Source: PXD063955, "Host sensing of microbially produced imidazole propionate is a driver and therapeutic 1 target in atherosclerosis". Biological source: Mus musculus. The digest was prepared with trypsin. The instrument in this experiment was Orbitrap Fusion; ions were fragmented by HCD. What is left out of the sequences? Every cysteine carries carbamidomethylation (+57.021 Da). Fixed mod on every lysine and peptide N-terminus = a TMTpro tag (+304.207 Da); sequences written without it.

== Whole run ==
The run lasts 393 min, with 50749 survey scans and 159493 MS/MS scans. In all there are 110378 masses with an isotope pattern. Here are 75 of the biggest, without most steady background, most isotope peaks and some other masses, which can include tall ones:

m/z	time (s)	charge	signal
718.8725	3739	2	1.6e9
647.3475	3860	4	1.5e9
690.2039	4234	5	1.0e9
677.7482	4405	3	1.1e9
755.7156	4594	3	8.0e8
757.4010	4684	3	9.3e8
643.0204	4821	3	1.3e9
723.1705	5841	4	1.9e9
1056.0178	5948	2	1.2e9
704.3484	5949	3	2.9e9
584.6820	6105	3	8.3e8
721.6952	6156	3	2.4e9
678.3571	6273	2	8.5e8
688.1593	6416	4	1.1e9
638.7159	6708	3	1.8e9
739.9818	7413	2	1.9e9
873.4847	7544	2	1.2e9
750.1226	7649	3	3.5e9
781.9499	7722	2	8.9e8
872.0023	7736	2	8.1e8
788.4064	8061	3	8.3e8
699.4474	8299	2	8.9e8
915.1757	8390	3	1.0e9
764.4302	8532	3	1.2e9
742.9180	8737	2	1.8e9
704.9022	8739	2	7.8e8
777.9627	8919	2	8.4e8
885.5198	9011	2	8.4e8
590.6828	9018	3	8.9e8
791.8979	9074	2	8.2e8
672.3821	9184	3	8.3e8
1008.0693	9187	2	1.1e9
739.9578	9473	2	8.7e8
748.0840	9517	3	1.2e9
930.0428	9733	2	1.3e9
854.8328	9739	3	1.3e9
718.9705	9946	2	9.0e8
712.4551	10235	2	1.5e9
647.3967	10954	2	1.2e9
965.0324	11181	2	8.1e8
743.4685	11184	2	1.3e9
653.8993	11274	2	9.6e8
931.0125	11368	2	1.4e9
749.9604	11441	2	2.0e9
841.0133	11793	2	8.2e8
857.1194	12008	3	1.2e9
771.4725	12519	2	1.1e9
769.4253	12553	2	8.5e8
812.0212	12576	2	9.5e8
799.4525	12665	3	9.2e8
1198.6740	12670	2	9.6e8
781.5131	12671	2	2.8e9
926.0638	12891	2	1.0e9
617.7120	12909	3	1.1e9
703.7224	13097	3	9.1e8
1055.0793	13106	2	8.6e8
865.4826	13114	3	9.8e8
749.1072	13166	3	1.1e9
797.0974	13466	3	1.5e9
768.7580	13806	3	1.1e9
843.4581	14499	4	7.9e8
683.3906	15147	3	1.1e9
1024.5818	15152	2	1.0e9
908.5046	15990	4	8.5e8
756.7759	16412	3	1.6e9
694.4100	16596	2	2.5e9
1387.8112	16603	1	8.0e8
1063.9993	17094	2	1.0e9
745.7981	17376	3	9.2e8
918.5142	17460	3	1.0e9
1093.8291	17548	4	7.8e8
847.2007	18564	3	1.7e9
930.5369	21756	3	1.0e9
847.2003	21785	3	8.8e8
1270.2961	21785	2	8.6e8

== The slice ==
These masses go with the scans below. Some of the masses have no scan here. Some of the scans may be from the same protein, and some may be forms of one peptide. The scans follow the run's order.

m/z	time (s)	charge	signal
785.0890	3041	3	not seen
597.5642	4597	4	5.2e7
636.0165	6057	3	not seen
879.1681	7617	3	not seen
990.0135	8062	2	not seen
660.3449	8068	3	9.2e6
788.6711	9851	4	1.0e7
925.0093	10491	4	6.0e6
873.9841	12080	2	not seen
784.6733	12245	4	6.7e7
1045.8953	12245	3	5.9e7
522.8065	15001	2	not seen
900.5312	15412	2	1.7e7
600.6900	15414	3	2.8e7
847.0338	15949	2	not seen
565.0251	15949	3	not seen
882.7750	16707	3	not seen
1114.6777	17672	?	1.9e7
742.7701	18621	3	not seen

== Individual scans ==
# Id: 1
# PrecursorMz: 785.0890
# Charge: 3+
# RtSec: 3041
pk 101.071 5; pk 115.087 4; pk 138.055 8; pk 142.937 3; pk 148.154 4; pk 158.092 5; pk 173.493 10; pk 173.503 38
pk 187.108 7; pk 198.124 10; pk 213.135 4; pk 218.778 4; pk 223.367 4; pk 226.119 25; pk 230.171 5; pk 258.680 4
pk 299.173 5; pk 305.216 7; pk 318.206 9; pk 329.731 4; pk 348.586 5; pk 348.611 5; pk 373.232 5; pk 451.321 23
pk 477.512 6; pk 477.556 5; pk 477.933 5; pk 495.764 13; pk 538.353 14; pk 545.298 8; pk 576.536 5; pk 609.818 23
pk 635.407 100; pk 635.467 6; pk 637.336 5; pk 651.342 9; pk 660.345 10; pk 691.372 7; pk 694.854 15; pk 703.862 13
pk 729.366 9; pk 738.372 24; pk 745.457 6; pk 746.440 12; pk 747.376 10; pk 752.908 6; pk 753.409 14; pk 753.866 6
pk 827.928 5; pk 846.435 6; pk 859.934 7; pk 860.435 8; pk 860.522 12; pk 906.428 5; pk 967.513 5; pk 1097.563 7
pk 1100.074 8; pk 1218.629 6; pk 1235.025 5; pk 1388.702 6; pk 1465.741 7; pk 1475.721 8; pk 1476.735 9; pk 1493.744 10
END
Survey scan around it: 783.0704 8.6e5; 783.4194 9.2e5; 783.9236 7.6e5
Fragment ions:
451.321: y1 +K
538.353: y2 +S
635.407: y3 +P
318.206: y3(2+)
860.522: y5 +PQ
967.513: y15(2+)
691.372: b3 +DRD
495.764: b6(2+) +EVA
545.298: b7(2+) +V
1218.629: b8 +E
609.818: b8(2+)
660.345: b9(2+) +T
703.862: b10(2+) +S
1493.744: b11 +S
747.376: b11(2+)
859.934: b13(2+) +PQ
745.457: y4-H2O
746.440: y4-NH3
373.232: y4-H2O(2+)
651.342: b9-H2O(2+)
1388.702: b10-H2O
694.854: b10-H2O(2+)
1475.721: b11-H2O
738.372: b11-H2O(2+)
1465.741: a11
198.124: int PQ-CO
226.119: int PQ
101.071: immonium Q
305.216: cleaved tag
860.435: b13(2+) 13C
1476.735: b11-H2O 13C
Putative peptide: DRDEVAVETSSPQPSK
Posterior probability: 99%
Protein: CBP80/20-dependent translation initiation factor (Ctif, Q6PEE2)

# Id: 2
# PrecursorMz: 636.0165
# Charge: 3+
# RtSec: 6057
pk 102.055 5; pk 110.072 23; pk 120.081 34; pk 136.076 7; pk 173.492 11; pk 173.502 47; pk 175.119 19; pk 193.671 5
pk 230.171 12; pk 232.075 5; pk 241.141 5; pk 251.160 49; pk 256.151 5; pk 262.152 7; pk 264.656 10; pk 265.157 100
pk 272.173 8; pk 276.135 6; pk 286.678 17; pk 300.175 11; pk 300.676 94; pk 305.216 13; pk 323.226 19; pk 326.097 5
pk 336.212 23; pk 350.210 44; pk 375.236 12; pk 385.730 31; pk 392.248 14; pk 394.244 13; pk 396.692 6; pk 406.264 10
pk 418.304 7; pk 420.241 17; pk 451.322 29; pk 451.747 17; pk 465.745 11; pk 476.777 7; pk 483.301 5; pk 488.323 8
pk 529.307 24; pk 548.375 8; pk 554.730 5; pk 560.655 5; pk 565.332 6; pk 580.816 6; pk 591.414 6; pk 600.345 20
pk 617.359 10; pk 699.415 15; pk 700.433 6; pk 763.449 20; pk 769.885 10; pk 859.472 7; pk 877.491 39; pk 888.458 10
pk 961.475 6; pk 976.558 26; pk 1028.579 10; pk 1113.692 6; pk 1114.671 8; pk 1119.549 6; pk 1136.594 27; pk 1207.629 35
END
Fragment ions:
175.119: y1 +R
262.152: y2 +S
375.236: y3 +I
488.323: y4 +I
763.449: y6 +QF
877.491: y7 +N
976.558: y8 +V
1136.594: y9 +C
1207.629: y10 +A
392.248: b1 +S
529.307: b2 +H
265.157: b2(2+)
600.345: b3 +A
300.676: b3(2+)
699.415: b4 +V
350.210: b4(2+)
385.730: b5(2+) +A
465.745: b6(2+) +C
256.151: b2-H2O(2+)
232.075: int AC
276.135: int QF
110.072: immonium H
120.081: immonium F
305.216: cleaved tag
Putative peptide: SHAVACVNQFIISR
Posterior probability: 99%
Protein: Transportin-1 (Tnpo1, Q8BFY9)

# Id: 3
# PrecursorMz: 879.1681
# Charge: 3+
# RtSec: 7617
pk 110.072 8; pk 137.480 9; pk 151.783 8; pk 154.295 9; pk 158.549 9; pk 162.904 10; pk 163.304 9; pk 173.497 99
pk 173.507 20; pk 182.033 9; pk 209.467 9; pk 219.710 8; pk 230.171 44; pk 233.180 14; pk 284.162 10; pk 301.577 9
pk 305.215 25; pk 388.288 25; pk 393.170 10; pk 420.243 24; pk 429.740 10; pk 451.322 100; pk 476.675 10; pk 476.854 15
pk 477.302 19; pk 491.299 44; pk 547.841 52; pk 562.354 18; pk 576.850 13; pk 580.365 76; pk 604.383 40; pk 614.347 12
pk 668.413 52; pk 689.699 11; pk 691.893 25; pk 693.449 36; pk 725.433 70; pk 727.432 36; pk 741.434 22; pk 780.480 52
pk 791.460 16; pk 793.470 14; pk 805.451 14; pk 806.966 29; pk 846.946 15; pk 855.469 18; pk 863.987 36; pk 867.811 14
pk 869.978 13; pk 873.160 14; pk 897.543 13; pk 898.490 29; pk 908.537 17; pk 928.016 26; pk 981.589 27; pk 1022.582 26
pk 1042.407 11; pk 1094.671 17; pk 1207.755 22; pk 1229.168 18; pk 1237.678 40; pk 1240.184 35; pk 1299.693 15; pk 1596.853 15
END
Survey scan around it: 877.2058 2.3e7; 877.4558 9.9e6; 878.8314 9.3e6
Fragment ions:
451.322: y1 +K
580.365: y2 +E
727.432: y3 +F
897.543: y5 +GI
420.243: b1 +D
477.302: b3(2+) +KT
576.850: b5(2+) +AQ
691.893: b7(2+) +ET
741.434: b8(2+) +V
805.451: b9(2+) +Q
869.978: b10(2+) +E
898.490: b11(2+) +G
562.354: y2-H2O
873.160: prec-H2O(3+)
305.215: cleaved tag
Putative peptide: DKTAQETVQEGIFEK
Posterior probability: 90%
Protein: M-phase phosphoprotein 8 (Mphosph8, Q3TYA6)
Further peaks fit a co-eluting peptide: DKEILQNYNQSLEK, 3+, precursor 878.84. Ions: y3 693.449, y4 780.480, y5 908.537, b3 981.589, y6 1022.582, b4 1094.671, b5 1207.755, y8 1299.693

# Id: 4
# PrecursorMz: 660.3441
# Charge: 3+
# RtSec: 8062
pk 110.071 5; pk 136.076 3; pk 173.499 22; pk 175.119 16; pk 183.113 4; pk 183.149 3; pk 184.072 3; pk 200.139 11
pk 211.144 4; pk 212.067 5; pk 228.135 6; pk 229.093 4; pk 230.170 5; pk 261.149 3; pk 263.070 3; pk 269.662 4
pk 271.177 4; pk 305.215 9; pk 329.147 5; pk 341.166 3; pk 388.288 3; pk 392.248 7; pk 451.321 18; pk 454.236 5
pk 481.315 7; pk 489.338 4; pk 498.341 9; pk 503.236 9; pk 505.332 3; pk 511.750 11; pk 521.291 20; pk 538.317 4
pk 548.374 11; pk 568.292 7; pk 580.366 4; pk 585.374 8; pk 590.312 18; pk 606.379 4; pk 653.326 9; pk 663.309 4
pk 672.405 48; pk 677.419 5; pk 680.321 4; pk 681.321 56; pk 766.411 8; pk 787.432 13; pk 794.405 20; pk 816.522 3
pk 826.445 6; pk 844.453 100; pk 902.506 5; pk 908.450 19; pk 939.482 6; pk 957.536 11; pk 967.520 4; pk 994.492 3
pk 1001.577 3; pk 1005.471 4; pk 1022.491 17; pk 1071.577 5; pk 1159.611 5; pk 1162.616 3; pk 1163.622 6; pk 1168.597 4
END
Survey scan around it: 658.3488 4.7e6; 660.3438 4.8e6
Fragment ions:
175.119: y1 +R
498.341: y4 +PLI
585.374: y5 +S
672.405: y6 +S
787.432: y7 +D
844.453: y8 +G
957.536: y9 +I
1071.577: y10 +N
392.248: b1 +S
521.291: b2 +E
681.321: b3 +C
794.405: b4 +L
908.450: b5 +N
1022.491: b6 +N
271.177: y2-NH3
481.315: y4-NH3
826.445: y8-H2O
1168.597: y11-NH3
663.309: b3-H2O
1005.471: b6-NH3
653.326: a3
766.411: a4
994.492: a6
183.149: int PL-CO
200.139: int LN-CO
211.144: int PL
228.135: int LN
229.093: int NN
305.215: cleaved tag
Putative peptide: SECLNNIGDSSPLIR
Posterior probability: 99%
Protein: Transportin-1 (Tnpo1, Q8BFY9)

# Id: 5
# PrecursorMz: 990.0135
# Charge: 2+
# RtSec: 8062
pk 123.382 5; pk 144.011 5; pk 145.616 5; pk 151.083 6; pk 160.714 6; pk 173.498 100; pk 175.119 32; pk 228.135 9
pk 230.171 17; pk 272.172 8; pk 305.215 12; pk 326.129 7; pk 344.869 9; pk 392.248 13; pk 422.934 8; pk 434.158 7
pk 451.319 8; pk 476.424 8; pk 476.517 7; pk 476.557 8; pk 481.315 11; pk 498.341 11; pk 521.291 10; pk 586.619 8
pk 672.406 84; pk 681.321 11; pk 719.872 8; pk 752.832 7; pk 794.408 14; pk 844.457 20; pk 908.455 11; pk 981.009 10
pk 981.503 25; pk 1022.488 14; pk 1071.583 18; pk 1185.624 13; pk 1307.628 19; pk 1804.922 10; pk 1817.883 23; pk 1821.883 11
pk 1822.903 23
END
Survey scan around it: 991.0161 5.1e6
Same neutral mass as scan 4, at another charge and at about the same time. Recurring here: that scan's b4, b5, b6, y1, y4, y6, y8 and y10.
Fragment ions:
175.119: y1 +R
498.341: y4 +PLI
672.406: y6 +SS
844.457: y8 +GD
1071.583: y10 +NI
1185.624: y11 +N
392.248: b1 +S
521.291: b2 +E
681.321: b3 +C
794.408: b4 +L
908.455: b5 +N
1022.488: b6 +N
1307.628: b9 +IGD
1804.922: b14
481.315: y4-NH3
981.009: prec-H2O(2+)
981.503: prec-NH3(2+)
228.135: int LN
305.215: cleaved tag
Putative peptide: SECLNNIGDSSPLIR
Posterior probability: 99%
Protein: Transportin-1 (Tnpo1, Q8BFY9)

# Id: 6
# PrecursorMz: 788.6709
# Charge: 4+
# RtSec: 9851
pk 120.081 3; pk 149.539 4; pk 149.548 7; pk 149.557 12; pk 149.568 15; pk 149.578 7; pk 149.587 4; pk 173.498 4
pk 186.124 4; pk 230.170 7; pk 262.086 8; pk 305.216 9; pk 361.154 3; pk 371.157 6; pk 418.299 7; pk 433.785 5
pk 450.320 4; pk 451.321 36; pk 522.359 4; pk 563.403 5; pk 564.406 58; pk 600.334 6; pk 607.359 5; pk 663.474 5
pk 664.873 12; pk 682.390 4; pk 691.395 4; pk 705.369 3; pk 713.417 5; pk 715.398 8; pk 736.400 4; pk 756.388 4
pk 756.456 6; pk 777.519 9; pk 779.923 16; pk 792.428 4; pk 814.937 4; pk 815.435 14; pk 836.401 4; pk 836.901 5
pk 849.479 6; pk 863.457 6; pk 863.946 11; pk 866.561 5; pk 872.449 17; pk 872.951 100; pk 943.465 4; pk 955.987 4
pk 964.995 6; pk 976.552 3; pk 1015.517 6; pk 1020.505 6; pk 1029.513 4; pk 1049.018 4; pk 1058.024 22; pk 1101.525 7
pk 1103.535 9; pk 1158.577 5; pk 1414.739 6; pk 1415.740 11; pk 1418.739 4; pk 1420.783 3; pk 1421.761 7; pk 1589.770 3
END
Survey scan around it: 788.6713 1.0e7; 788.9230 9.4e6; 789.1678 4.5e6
Fragment ions:
451.321: y1 +K
564.406: y2 +L
663.474: y3 +V
777.519: y4 +N
866.561: b2 +EK
433.785: b2(2+)
607.359: b5(2+) +PSY
664.873: b6(2+) +D
715.398: b7(2+) +T
779.923: b8(2+) +E
815.435: b9(2+) +A
872.951: b10(2+) +D
964.995: b12(2+) +PS
1029.513: b13(2+) +E
1058.024: b14(2+) +G
863.946: b10-H2O(2+)
955.987: b12-H2O(2+)
1020.505: b13-H2O(2+)
1049.018: b14-H2O(2+)
262.086: int M[Oxidation]N
361.154: int M[Oxidation]NV
371.157: int ADPS
305.216: cleaved tag
Putative peptide: EKPSYDTEADPSEGLM[Oxidation]NVLK
Posterior probability: 99%
Protein: Calcyclin-binding protein (Cacybp, Q9CXW3)

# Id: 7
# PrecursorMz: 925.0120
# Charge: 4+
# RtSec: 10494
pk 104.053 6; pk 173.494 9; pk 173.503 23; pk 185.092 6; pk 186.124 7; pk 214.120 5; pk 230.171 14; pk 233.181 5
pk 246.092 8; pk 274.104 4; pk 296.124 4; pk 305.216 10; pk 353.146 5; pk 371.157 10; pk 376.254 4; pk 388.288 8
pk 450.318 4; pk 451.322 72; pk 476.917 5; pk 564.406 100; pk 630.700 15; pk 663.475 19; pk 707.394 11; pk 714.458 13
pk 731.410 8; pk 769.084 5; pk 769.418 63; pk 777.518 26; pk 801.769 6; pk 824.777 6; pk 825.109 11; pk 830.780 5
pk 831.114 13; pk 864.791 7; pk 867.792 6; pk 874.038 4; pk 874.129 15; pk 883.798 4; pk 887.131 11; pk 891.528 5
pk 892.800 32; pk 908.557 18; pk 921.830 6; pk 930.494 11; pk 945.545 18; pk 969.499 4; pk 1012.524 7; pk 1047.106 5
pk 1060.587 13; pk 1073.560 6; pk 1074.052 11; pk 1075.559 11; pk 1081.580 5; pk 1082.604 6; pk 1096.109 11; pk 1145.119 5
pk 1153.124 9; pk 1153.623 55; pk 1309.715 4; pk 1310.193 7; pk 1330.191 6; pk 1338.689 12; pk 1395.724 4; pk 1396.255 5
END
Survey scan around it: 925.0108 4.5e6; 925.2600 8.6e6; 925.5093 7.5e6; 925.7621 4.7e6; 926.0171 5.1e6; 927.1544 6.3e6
Compared with scan 6, this peptide measures about 545.36 Da heavier. The peaks in common include scan 6's y1, y2, y3 and y4.
Fragment ions:
451.322: y1 +K
564.406: y2 +L
663.475: y3 +V
777.518: y4 +N
908.557: y5 +M
714.458: b4(2+)
945.545: b8(2+)
630.700: b8(3+)
1060.587: b10(2+) +TE
707.394: b10(3+)
1096.109: b11(2+) +A
1153.623: b12(2+) +D
769.418: b12(3+)
801.769: b13(3+) +P
830.780: b14(3+) +S
1310.193: b15(2+) +E
1338.689: b16(2+) +G
892.800: b16(3+)
930.494: b17(3+) +L
891.528: y5-NH3
1145.119: b12-NH3(2+)
1330.191: b16-NH3(2+)
185.092: int PS
186.124: int NV-CO
214.120: int NV
246.092: int MN
274.104: int SEG
371.157: int ADPS
104.053: immonium M
305.216: cleaved tag
831.114: b14(3+) 13C
Putative peptide: EKEKPSYDTEADPSEGLMNVLK
Posterior probability: 99%
Protein: Calcyclin-binding protein (Cacybp, Q9CXW3)

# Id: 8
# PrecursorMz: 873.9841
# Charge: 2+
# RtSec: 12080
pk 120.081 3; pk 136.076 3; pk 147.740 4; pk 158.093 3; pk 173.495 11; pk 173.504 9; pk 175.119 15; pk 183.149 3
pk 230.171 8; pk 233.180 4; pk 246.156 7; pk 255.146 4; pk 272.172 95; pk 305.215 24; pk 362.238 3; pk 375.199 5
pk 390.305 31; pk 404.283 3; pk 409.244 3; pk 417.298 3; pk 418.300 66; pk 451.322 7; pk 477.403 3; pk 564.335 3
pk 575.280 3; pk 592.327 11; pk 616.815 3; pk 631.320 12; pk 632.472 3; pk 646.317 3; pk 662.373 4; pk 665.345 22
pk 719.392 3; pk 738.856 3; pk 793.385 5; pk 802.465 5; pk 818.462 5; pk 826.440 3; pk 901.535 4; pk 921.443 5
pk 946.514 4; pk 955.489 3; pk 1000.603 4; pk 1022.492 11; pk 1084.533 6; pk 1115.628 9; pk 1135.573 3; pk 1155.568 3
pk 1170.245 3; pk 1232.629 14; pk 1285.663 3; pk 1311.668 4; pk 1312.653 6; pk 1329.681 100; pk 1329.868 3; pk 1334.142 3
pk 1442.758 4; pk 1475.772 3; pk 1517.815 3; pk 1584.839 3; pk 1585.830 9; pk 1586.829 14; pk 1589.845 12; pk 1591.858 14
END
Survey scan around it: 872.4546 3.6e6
Fragment ions:
175.119: y1 +R
246.156: y2 +A
375.199: y3 +E
575.280: y5 +AE
646.317: y6 +A
793.385: y7 +F
921.443: y8 +Q
1022.492: y9 +T
1135.573: y10 +I
1232.629: y11 +P
616.815: y11(2+)
1329.681: y12 +P
665.345: y12(2+)
418.300: b1 +L
158.093: y1-NH3
1311.668: y12-H2O
1312.653: y12-NH3
390.305: a1
409.244: int PPIT
120.081: immonium F
305.215: cleaved tag
Putative peptide: LPPITQFAAEEAR
Posterior probability: 90%
Protein: WD repeat domain 36 (Wdr36, Q3TAQ9)
Further peaks fit a co-eluting peptide: GTEPIVVDPFDPR, 2+, precursor 873.47. Ions: y2 272.172, b3 592.327, y5 631.320, b5 802.465, b6 901.535, b7 1000.603, b8 1115.628

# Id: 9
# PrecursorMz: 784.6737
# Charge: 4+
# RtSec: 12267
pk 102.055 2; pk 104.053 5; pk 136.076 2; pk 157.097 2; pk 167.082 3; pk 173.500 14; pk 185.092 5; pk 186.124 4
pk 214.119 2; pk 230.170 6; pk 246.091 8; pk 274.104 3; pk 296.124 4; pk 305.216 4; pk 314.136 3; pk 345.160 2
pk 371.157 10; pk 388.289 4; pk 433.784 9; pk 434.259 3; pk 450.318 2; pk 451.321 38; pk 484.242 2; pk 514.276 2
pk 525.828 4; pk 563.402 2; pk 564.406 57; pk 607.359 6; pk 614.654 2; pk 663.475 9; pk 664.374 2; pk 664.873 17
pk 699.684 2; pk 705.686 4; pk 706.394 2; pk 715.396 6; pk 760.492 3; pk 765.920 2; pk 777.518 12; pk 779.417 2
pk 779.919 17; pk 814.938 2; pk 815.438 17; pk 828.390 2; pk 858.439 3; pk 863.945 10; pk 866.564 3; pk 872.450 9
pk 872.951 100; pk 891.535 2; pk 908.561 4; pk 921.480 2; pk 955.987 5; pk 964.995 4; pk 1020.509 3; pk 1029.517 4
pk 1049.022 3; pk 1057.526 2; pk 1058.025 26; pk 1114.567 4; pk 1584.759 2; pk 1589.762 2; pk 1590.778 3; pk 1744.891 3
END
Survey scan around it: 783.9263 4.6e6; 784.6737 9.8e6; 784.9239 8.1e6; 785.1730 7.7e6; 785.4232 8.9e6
Against scan 6, this peptide measures about 15.99 Da lighter. Recurring here: scan 6's b10(2+), b12(2+), b13(2+), b14(2+), y1, y2, y3 and y4.
Fragment ions:
451.321: y1 +K
564.406: y2 +L
663.475: y3 +V
777.518: y4 +N
908.561: y5 +M
434.259: b1 +E
866.564: b2 +K
433.784: b2(2+)
525.828: b4(2+) +PS
607.359: b5(2+) +Y
664.873: b6(2+) +D
715.396: b7(2+) +T
779.919: b8(2+) +E
815.438: b9(2+) +A
1744.891: b10 +D
872.951: b10(2+)
921.480: b11(2+) +P
964.995: b12(2+) +S
1029.517: b13(2+) +E
1058.025: b14(2+) +G
1114.567: b15(2+) +L
760.492: y4-NH3
891.535: y5-NH3
706.394: b7-H2O(2+)
863.945: b10-H2O(2+)
955.987: b12-H2O(2+)
1020.509: b13-H2O(2+)
1049.022: b14-H2O(2+)
157.097: int PS-CO
167.082: int PS-H2O
185.092: int PS
186.124: int NV-CO
214.119: int NV
246.091: int MN
274.104: int SEG
296.124: int PSE-H2O
314.136: int PSE
345.160: int MNV
371.157: int ADPS
484.242: int PSEGL
102.055: immonium E
104.053: immonium M
136.076: immonium Y
305.216: cleaved tag
Putative peptide: EKPSYDTEADPSEGLMNVLK
Posterior probability: 99%
Protein: Calcyclin-binding protein (Cacybp, Q9CXW3)

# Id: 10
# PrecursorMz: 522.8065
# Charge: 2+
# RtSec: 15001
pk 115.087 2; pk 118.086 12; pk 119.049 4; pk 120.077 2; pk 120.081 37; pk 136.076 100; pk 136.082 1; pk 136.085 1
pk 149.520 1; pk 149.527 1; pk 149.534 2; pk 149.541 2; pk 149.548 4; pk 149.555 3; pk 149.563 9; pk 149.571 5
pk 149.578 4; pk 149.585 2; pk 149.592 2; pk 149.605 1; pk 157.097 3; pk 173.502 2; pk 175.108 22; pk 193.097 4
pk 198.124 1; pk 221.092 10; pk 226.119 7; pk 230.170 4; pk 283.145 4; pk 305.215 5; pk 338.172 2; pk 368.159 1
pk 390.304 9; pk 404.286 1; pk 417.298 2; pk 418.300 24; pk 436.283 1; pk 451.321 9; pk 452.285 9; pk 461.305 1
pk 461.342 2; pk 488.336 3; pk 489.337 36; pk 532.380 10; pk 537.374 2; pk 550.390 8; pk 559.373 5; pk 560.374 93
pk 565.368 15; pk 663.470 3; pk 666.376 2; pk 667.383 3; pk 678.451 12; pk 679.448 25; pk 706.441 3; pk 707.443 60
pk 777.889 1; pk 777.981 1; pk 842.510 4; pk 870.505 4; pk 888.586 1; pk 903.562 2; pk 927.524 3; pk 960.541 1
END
Fragment ions:
118.086: y1 +V
175.108: y2 +G
338.172: y3 +Y
418.300: b1 +L
489.337: b2 +A
560.374: b3 +A
707.443: b4 +F
870.505: b5 +Y
927.524: b6 +G
157.097: y2-H2O
390.304: a1
461.342: a2
532.380: a3
679.448: a4
842.510: a5
193.097: int YG-CO
221.092: int YG
368.159: int FYG
120.081: immonium F
136.076: immonium Y
305.215: cleaved tag
Putative peptide: LAAFYGV
Posterior probability: 99%
Protein: Transportin-1 (Tnpo1, Q8BFY9) (or a close relative)

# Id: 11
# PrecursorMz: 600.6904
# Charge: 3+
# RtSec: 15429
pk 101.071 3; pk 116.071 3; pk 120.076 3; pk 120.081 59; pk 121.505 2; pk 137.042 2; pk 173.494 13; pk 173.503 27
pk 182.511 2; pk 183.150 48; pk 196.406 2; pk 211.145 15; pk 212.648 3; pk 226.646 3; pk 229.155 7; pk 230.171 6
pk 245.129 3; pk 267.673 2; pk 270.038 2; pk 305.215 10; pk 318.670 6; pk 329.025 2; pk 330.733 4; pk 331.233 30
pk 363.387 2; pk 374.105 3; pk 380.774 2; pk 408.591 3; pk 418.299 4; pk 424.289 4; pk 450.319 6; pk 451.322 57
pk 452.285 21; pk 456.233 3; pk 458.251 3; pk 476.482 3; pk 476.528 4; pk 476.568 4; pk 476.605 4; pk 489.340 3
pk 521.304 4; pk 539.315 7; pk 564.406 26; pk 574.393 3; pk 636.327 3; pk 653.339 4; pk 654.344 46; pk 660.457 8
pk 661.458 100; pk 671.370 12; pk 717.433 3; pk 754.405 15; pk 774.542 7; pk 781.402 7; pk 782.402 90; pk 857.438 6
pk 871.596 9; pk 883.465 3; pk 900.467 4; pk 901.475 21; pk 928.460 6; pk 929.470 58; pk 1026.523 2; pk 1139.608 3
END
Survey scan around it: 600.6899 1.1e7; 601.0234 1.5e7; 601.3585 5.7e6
Fragment ions:
451.322: y1 +K
564.406: y2 +L
661.458: y3 +P
331.233: y3(2+)
774.542: y4 +L
871.596: y5 +P
452.285: b1 +F
539.315: b2 +S
654.344: b3 +D
782.402: b4 +Q
929.470: b5 +F
1026.523: b6 +P
1139.608: b7 +L
521.304: b2-H2O
636.327: b3-H2O
424.289: a1
754.405: a4
901.475: a5
183.150: int PL-CO
211.145: int PL
245.129: int FP
101.071: immonium Q
120.081: immonium F
305.215: cleaved tag
Putative peptide: FSDQFPLPLK
Posterior probability: 99%
Protein: Transportin-1 (Tnpo1, Q8BFY9)

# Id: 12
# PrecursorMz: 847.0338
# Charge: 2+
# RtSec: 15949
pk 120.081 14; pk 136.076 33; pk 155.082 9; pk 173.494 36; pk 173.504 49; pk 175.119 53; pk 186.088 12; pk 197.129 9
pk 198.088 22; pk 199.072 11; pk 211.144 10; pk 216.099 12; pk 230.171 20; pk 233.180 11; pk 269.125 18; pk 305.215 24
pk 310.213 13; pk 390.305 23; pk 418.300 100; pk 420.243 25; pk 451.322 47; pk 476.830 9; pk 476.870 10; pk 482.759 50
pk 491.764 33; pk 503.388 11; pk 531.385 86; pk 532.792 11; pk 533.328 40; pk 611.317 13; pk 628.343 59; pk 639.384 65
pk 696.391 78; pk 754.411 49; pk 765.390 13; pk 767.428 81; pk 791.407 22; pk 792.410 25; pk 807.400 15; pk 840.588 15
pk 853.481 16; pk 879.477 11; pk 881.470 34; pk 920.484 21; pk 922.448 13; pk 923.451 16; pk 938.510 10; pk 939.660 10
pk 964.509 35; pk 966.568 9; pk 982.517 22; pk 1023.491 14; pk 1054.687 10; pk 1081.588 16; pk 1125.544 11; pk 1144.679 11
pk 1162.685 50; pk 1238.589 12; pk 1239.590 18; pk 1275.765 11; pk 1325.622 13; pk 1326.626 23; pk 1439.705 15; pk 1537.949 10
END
Fragment ions:
451.322: y1 +K
639.384: y3 +GM
754.411: y4 +N[Deamidated]
853.481: y5 +V
966.568: y6 +L
1162.685: y8 +PV
1275.765: y9 +I
418.300: b1 +L
531.385: b2 +I
840.588: b5 +PVL
939.660: b6 +V
1054.687: b7 +N[Deamidated]
390.305: a1
503.388: a2
310.213: int IPV
305.215: cleaved tag
Putative peptide: LIPVLVN[Deamidated]GMK
Posterior probability: 99%
Protein: Transportin-1 (Tnpo1, Q8BFY9)

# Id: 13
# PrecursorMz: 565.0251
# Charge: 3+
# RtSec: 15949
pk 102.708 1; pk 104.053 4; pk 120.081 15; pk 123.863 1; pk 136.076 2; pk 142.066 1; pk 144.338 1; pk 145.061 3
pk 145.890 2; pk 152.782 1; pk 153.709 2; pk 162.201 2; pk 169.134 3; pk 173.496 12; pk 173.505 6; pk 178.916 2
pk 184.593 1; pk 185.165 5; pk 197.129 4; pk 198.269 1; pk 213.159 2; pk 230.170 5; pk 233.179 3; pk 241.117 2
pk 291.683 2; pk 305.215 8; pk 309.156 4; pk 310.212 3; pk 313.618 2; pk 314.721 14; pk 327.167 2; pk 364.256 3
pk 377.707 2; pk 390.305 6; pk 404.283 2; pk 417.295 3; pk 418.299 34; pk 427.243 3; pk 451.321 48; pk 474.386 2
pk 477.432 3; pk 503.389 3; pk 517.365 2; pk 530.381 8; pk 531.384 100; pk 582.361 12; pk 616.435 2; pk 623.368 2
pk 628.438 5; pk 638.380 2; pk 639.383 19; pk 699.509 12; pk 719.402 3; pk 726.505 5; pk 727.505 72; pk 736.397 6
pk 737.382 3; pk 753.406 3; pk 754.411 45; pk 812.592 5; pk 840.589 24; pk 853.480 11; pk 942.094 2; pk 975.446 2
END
Same neutral mass as scan 12, at another charge and at about the same time. Recurring here: scan 12's b1, b2, b5, y1, y3, y4 and y5.
Fragment ions:
451.321: y1 +K
582.361: y2 +M
291.683: y2(2+)
639.383: y3 +G
754.411: y4 +N[Deamidated]
377.707: y4(2+)
853.480: y5 +V
427.243: y5(2+)
418.299: b1 +L
531.384: b2 +I
628.438: b3 +P
727.505: b4 +V
840.589: b5 +L
736.397: y4-H2O
737.382: y4-NH3
390.305: a1
503.389: a2
699.509: a4
812.592: a5
169.134: int PV-CO
185.165: int VL-CO
197.129: int PV
213.159: int VL
310.212: int IPV
104.053: immonium M
305.215: cleaved tag
Putative peptide: LIPVLVN[Deamidated]GMK
Posterior probability: 99%
Protein: Transportin-1 (Tnpo1, Q8BFY9)

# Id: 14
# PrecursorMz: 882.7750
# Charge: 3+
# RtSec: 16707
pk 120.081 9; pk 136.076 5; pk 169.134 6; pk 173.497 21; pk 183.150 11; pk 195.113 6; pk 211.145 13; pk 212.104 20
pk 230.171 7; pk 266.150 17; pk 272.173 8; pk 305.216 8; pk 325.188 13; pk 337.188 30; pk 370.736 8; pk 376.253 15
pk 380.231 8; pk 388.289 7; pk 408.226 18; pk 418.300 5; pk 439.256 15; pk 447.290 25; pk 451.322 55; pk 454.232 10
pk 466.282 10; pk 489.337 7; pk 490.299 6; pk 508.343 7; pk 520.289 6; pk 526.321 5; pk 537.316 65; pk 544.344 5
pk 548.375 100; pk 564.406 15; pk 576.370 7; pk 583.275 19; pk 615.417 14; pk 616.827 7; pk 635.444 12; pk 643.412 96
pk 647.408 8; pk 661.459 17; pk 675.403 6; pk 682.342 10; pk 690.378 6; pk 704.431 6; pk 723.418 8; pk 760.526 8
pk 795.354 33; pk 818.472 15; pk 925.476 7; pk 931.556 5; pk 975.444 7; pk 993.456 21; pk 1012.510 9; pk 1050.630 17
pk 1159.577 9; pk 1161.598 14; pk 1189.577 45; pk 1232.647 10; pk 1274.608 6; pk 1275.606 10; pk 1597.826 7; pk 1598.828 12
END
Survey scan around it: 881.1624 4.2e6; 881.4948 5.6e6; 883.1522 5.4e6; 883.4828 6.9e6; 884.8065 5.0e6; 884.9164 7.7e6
Fragment ions: none
Putative peptide: no peptide assigned

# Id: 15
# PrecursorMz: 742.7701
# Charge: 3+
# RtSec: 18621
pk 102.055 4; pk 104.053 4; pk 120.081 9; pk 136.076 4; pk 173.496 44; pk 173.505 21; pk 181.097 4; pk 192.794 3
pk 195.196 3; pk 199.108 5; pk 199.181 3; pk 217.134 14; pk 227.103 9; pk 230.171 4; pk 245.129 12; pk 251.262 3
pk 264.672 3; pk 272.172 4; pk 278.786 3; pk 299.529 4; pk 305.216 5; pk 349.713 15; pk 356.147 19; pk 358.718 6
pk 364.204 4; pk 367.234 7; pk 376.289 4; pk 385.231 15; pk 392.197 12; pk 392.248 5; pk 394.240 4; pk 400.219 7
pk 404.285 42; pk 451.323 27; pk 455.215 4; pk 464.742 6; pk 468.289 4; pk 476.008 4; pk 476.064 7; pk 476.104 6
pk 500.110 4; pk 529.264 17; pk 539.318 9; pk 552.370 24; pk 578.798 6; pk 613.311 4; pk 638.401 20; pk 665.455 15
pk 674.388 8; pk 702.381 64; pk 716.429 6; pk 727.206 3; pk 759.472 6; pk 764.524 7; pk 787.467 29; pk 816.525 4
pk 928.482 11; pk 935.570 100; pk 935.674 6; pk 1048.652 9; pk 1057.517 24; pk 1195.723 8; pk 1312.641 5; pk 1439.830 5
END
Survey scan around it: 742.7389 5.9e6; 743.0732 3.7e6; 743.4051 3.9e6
Fragment ions:
272.172: y2 +PR
638.401: y6
935.570: y9 +PTV
468.289: y9(2+)
1048.652: y10 +I
1195.723: y11 +F
404.285: b1 +V
716.429: b4 +PQS
787.467: b5 +A
376.289: a1
759.472: a5
367.234: int VPGL
392.197: int PFF
120.081: immonium F
305.216: cleaved tag
Putative peptide: VPQSAPFFIPTVPGLVPR
Posterior probability: 90%
Protein: WD repeat domain 36 (Wdr36, Q3TAQ9)
Further peaks fit a co-eluting peptide: SFYPEEVSSMVLTK, 3+, precursor 742.40. Ions: y1 451.323, b2 539.318, y2 552.370, y3 665.455, b3 702.381, y4 764.524, b5 928.482, b6 1057.517

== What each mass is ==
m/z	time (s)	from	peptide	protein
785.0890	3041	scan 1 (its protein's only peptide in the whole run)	DRDEVAVETSSPQPSK	Ctif (rests on one peptide)
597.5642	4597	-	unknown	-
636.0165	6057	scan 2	SHAVACVNQFIISR	Tnpo1
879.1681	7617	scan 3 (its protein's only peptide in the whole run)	DKTAQETVQEGIFEK	Mphosph8 (rests on one peptide)
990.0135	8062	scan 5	SECLNNIGDSSPLIR	Tnpo1
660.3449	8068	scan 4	SECLNNIGDSSPLIR	Tnpo1
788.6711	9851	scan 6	EKPSYDTEADPSEGLM[Oxidation]NVLK	Cacybp
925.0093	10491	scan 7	EKEKPSYDTEADPSEGLMNVLK	Cacybp
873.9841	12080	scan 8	LPPITQFAAEEAR	Wdr36
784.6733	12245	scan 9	EKPSYDTEADPSEGLMNVLK	Cacybp
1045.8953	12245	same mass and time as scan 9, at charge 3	EKPSYDTEADPSEGLMNVLK	Cacybp
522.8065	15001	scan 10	LAAFYGV	Tnpo1 (or a close relative)
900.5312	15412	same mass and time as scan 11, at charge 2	FSDQFPLPLK	Tnpo1
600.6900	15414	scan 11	FSDQFPLPLK	Tnpo1
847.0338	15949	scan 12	LIPVLVN[Deamidated]GMK	Tnpo1
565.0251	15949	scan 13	LIPVLVN[Deamidated]GMK	Tnpo1
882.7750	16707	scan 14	unknown	-
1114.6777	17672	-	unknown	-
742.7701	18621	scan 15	VPQSAPFFIPTVPGLVPR	Wdr36

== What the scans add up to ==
- Scans 2, 4, 5, 10, 11, 12 and 13: 5 peptides of Transportin-1 (Tnpo1, Q8BFY9). These scans cover residues 101-115, 200-213, 308-317, 880-889 and 892-898 of its 898 residues. 1 of the peptides could also come from a close relative.
- Scans 6, 7 and 9: 2 peptides of Calcyclin-binding protein (Cacybp, Q9CXW3). These scans cover residues 176-197 of its 229 residues.
- Scans 8 and 15: 2 peptides of WD repeat domain 36 (Wdr36, Q3TAQ9). These scans cover residues 388-400 and 731-748 of its 899 residues.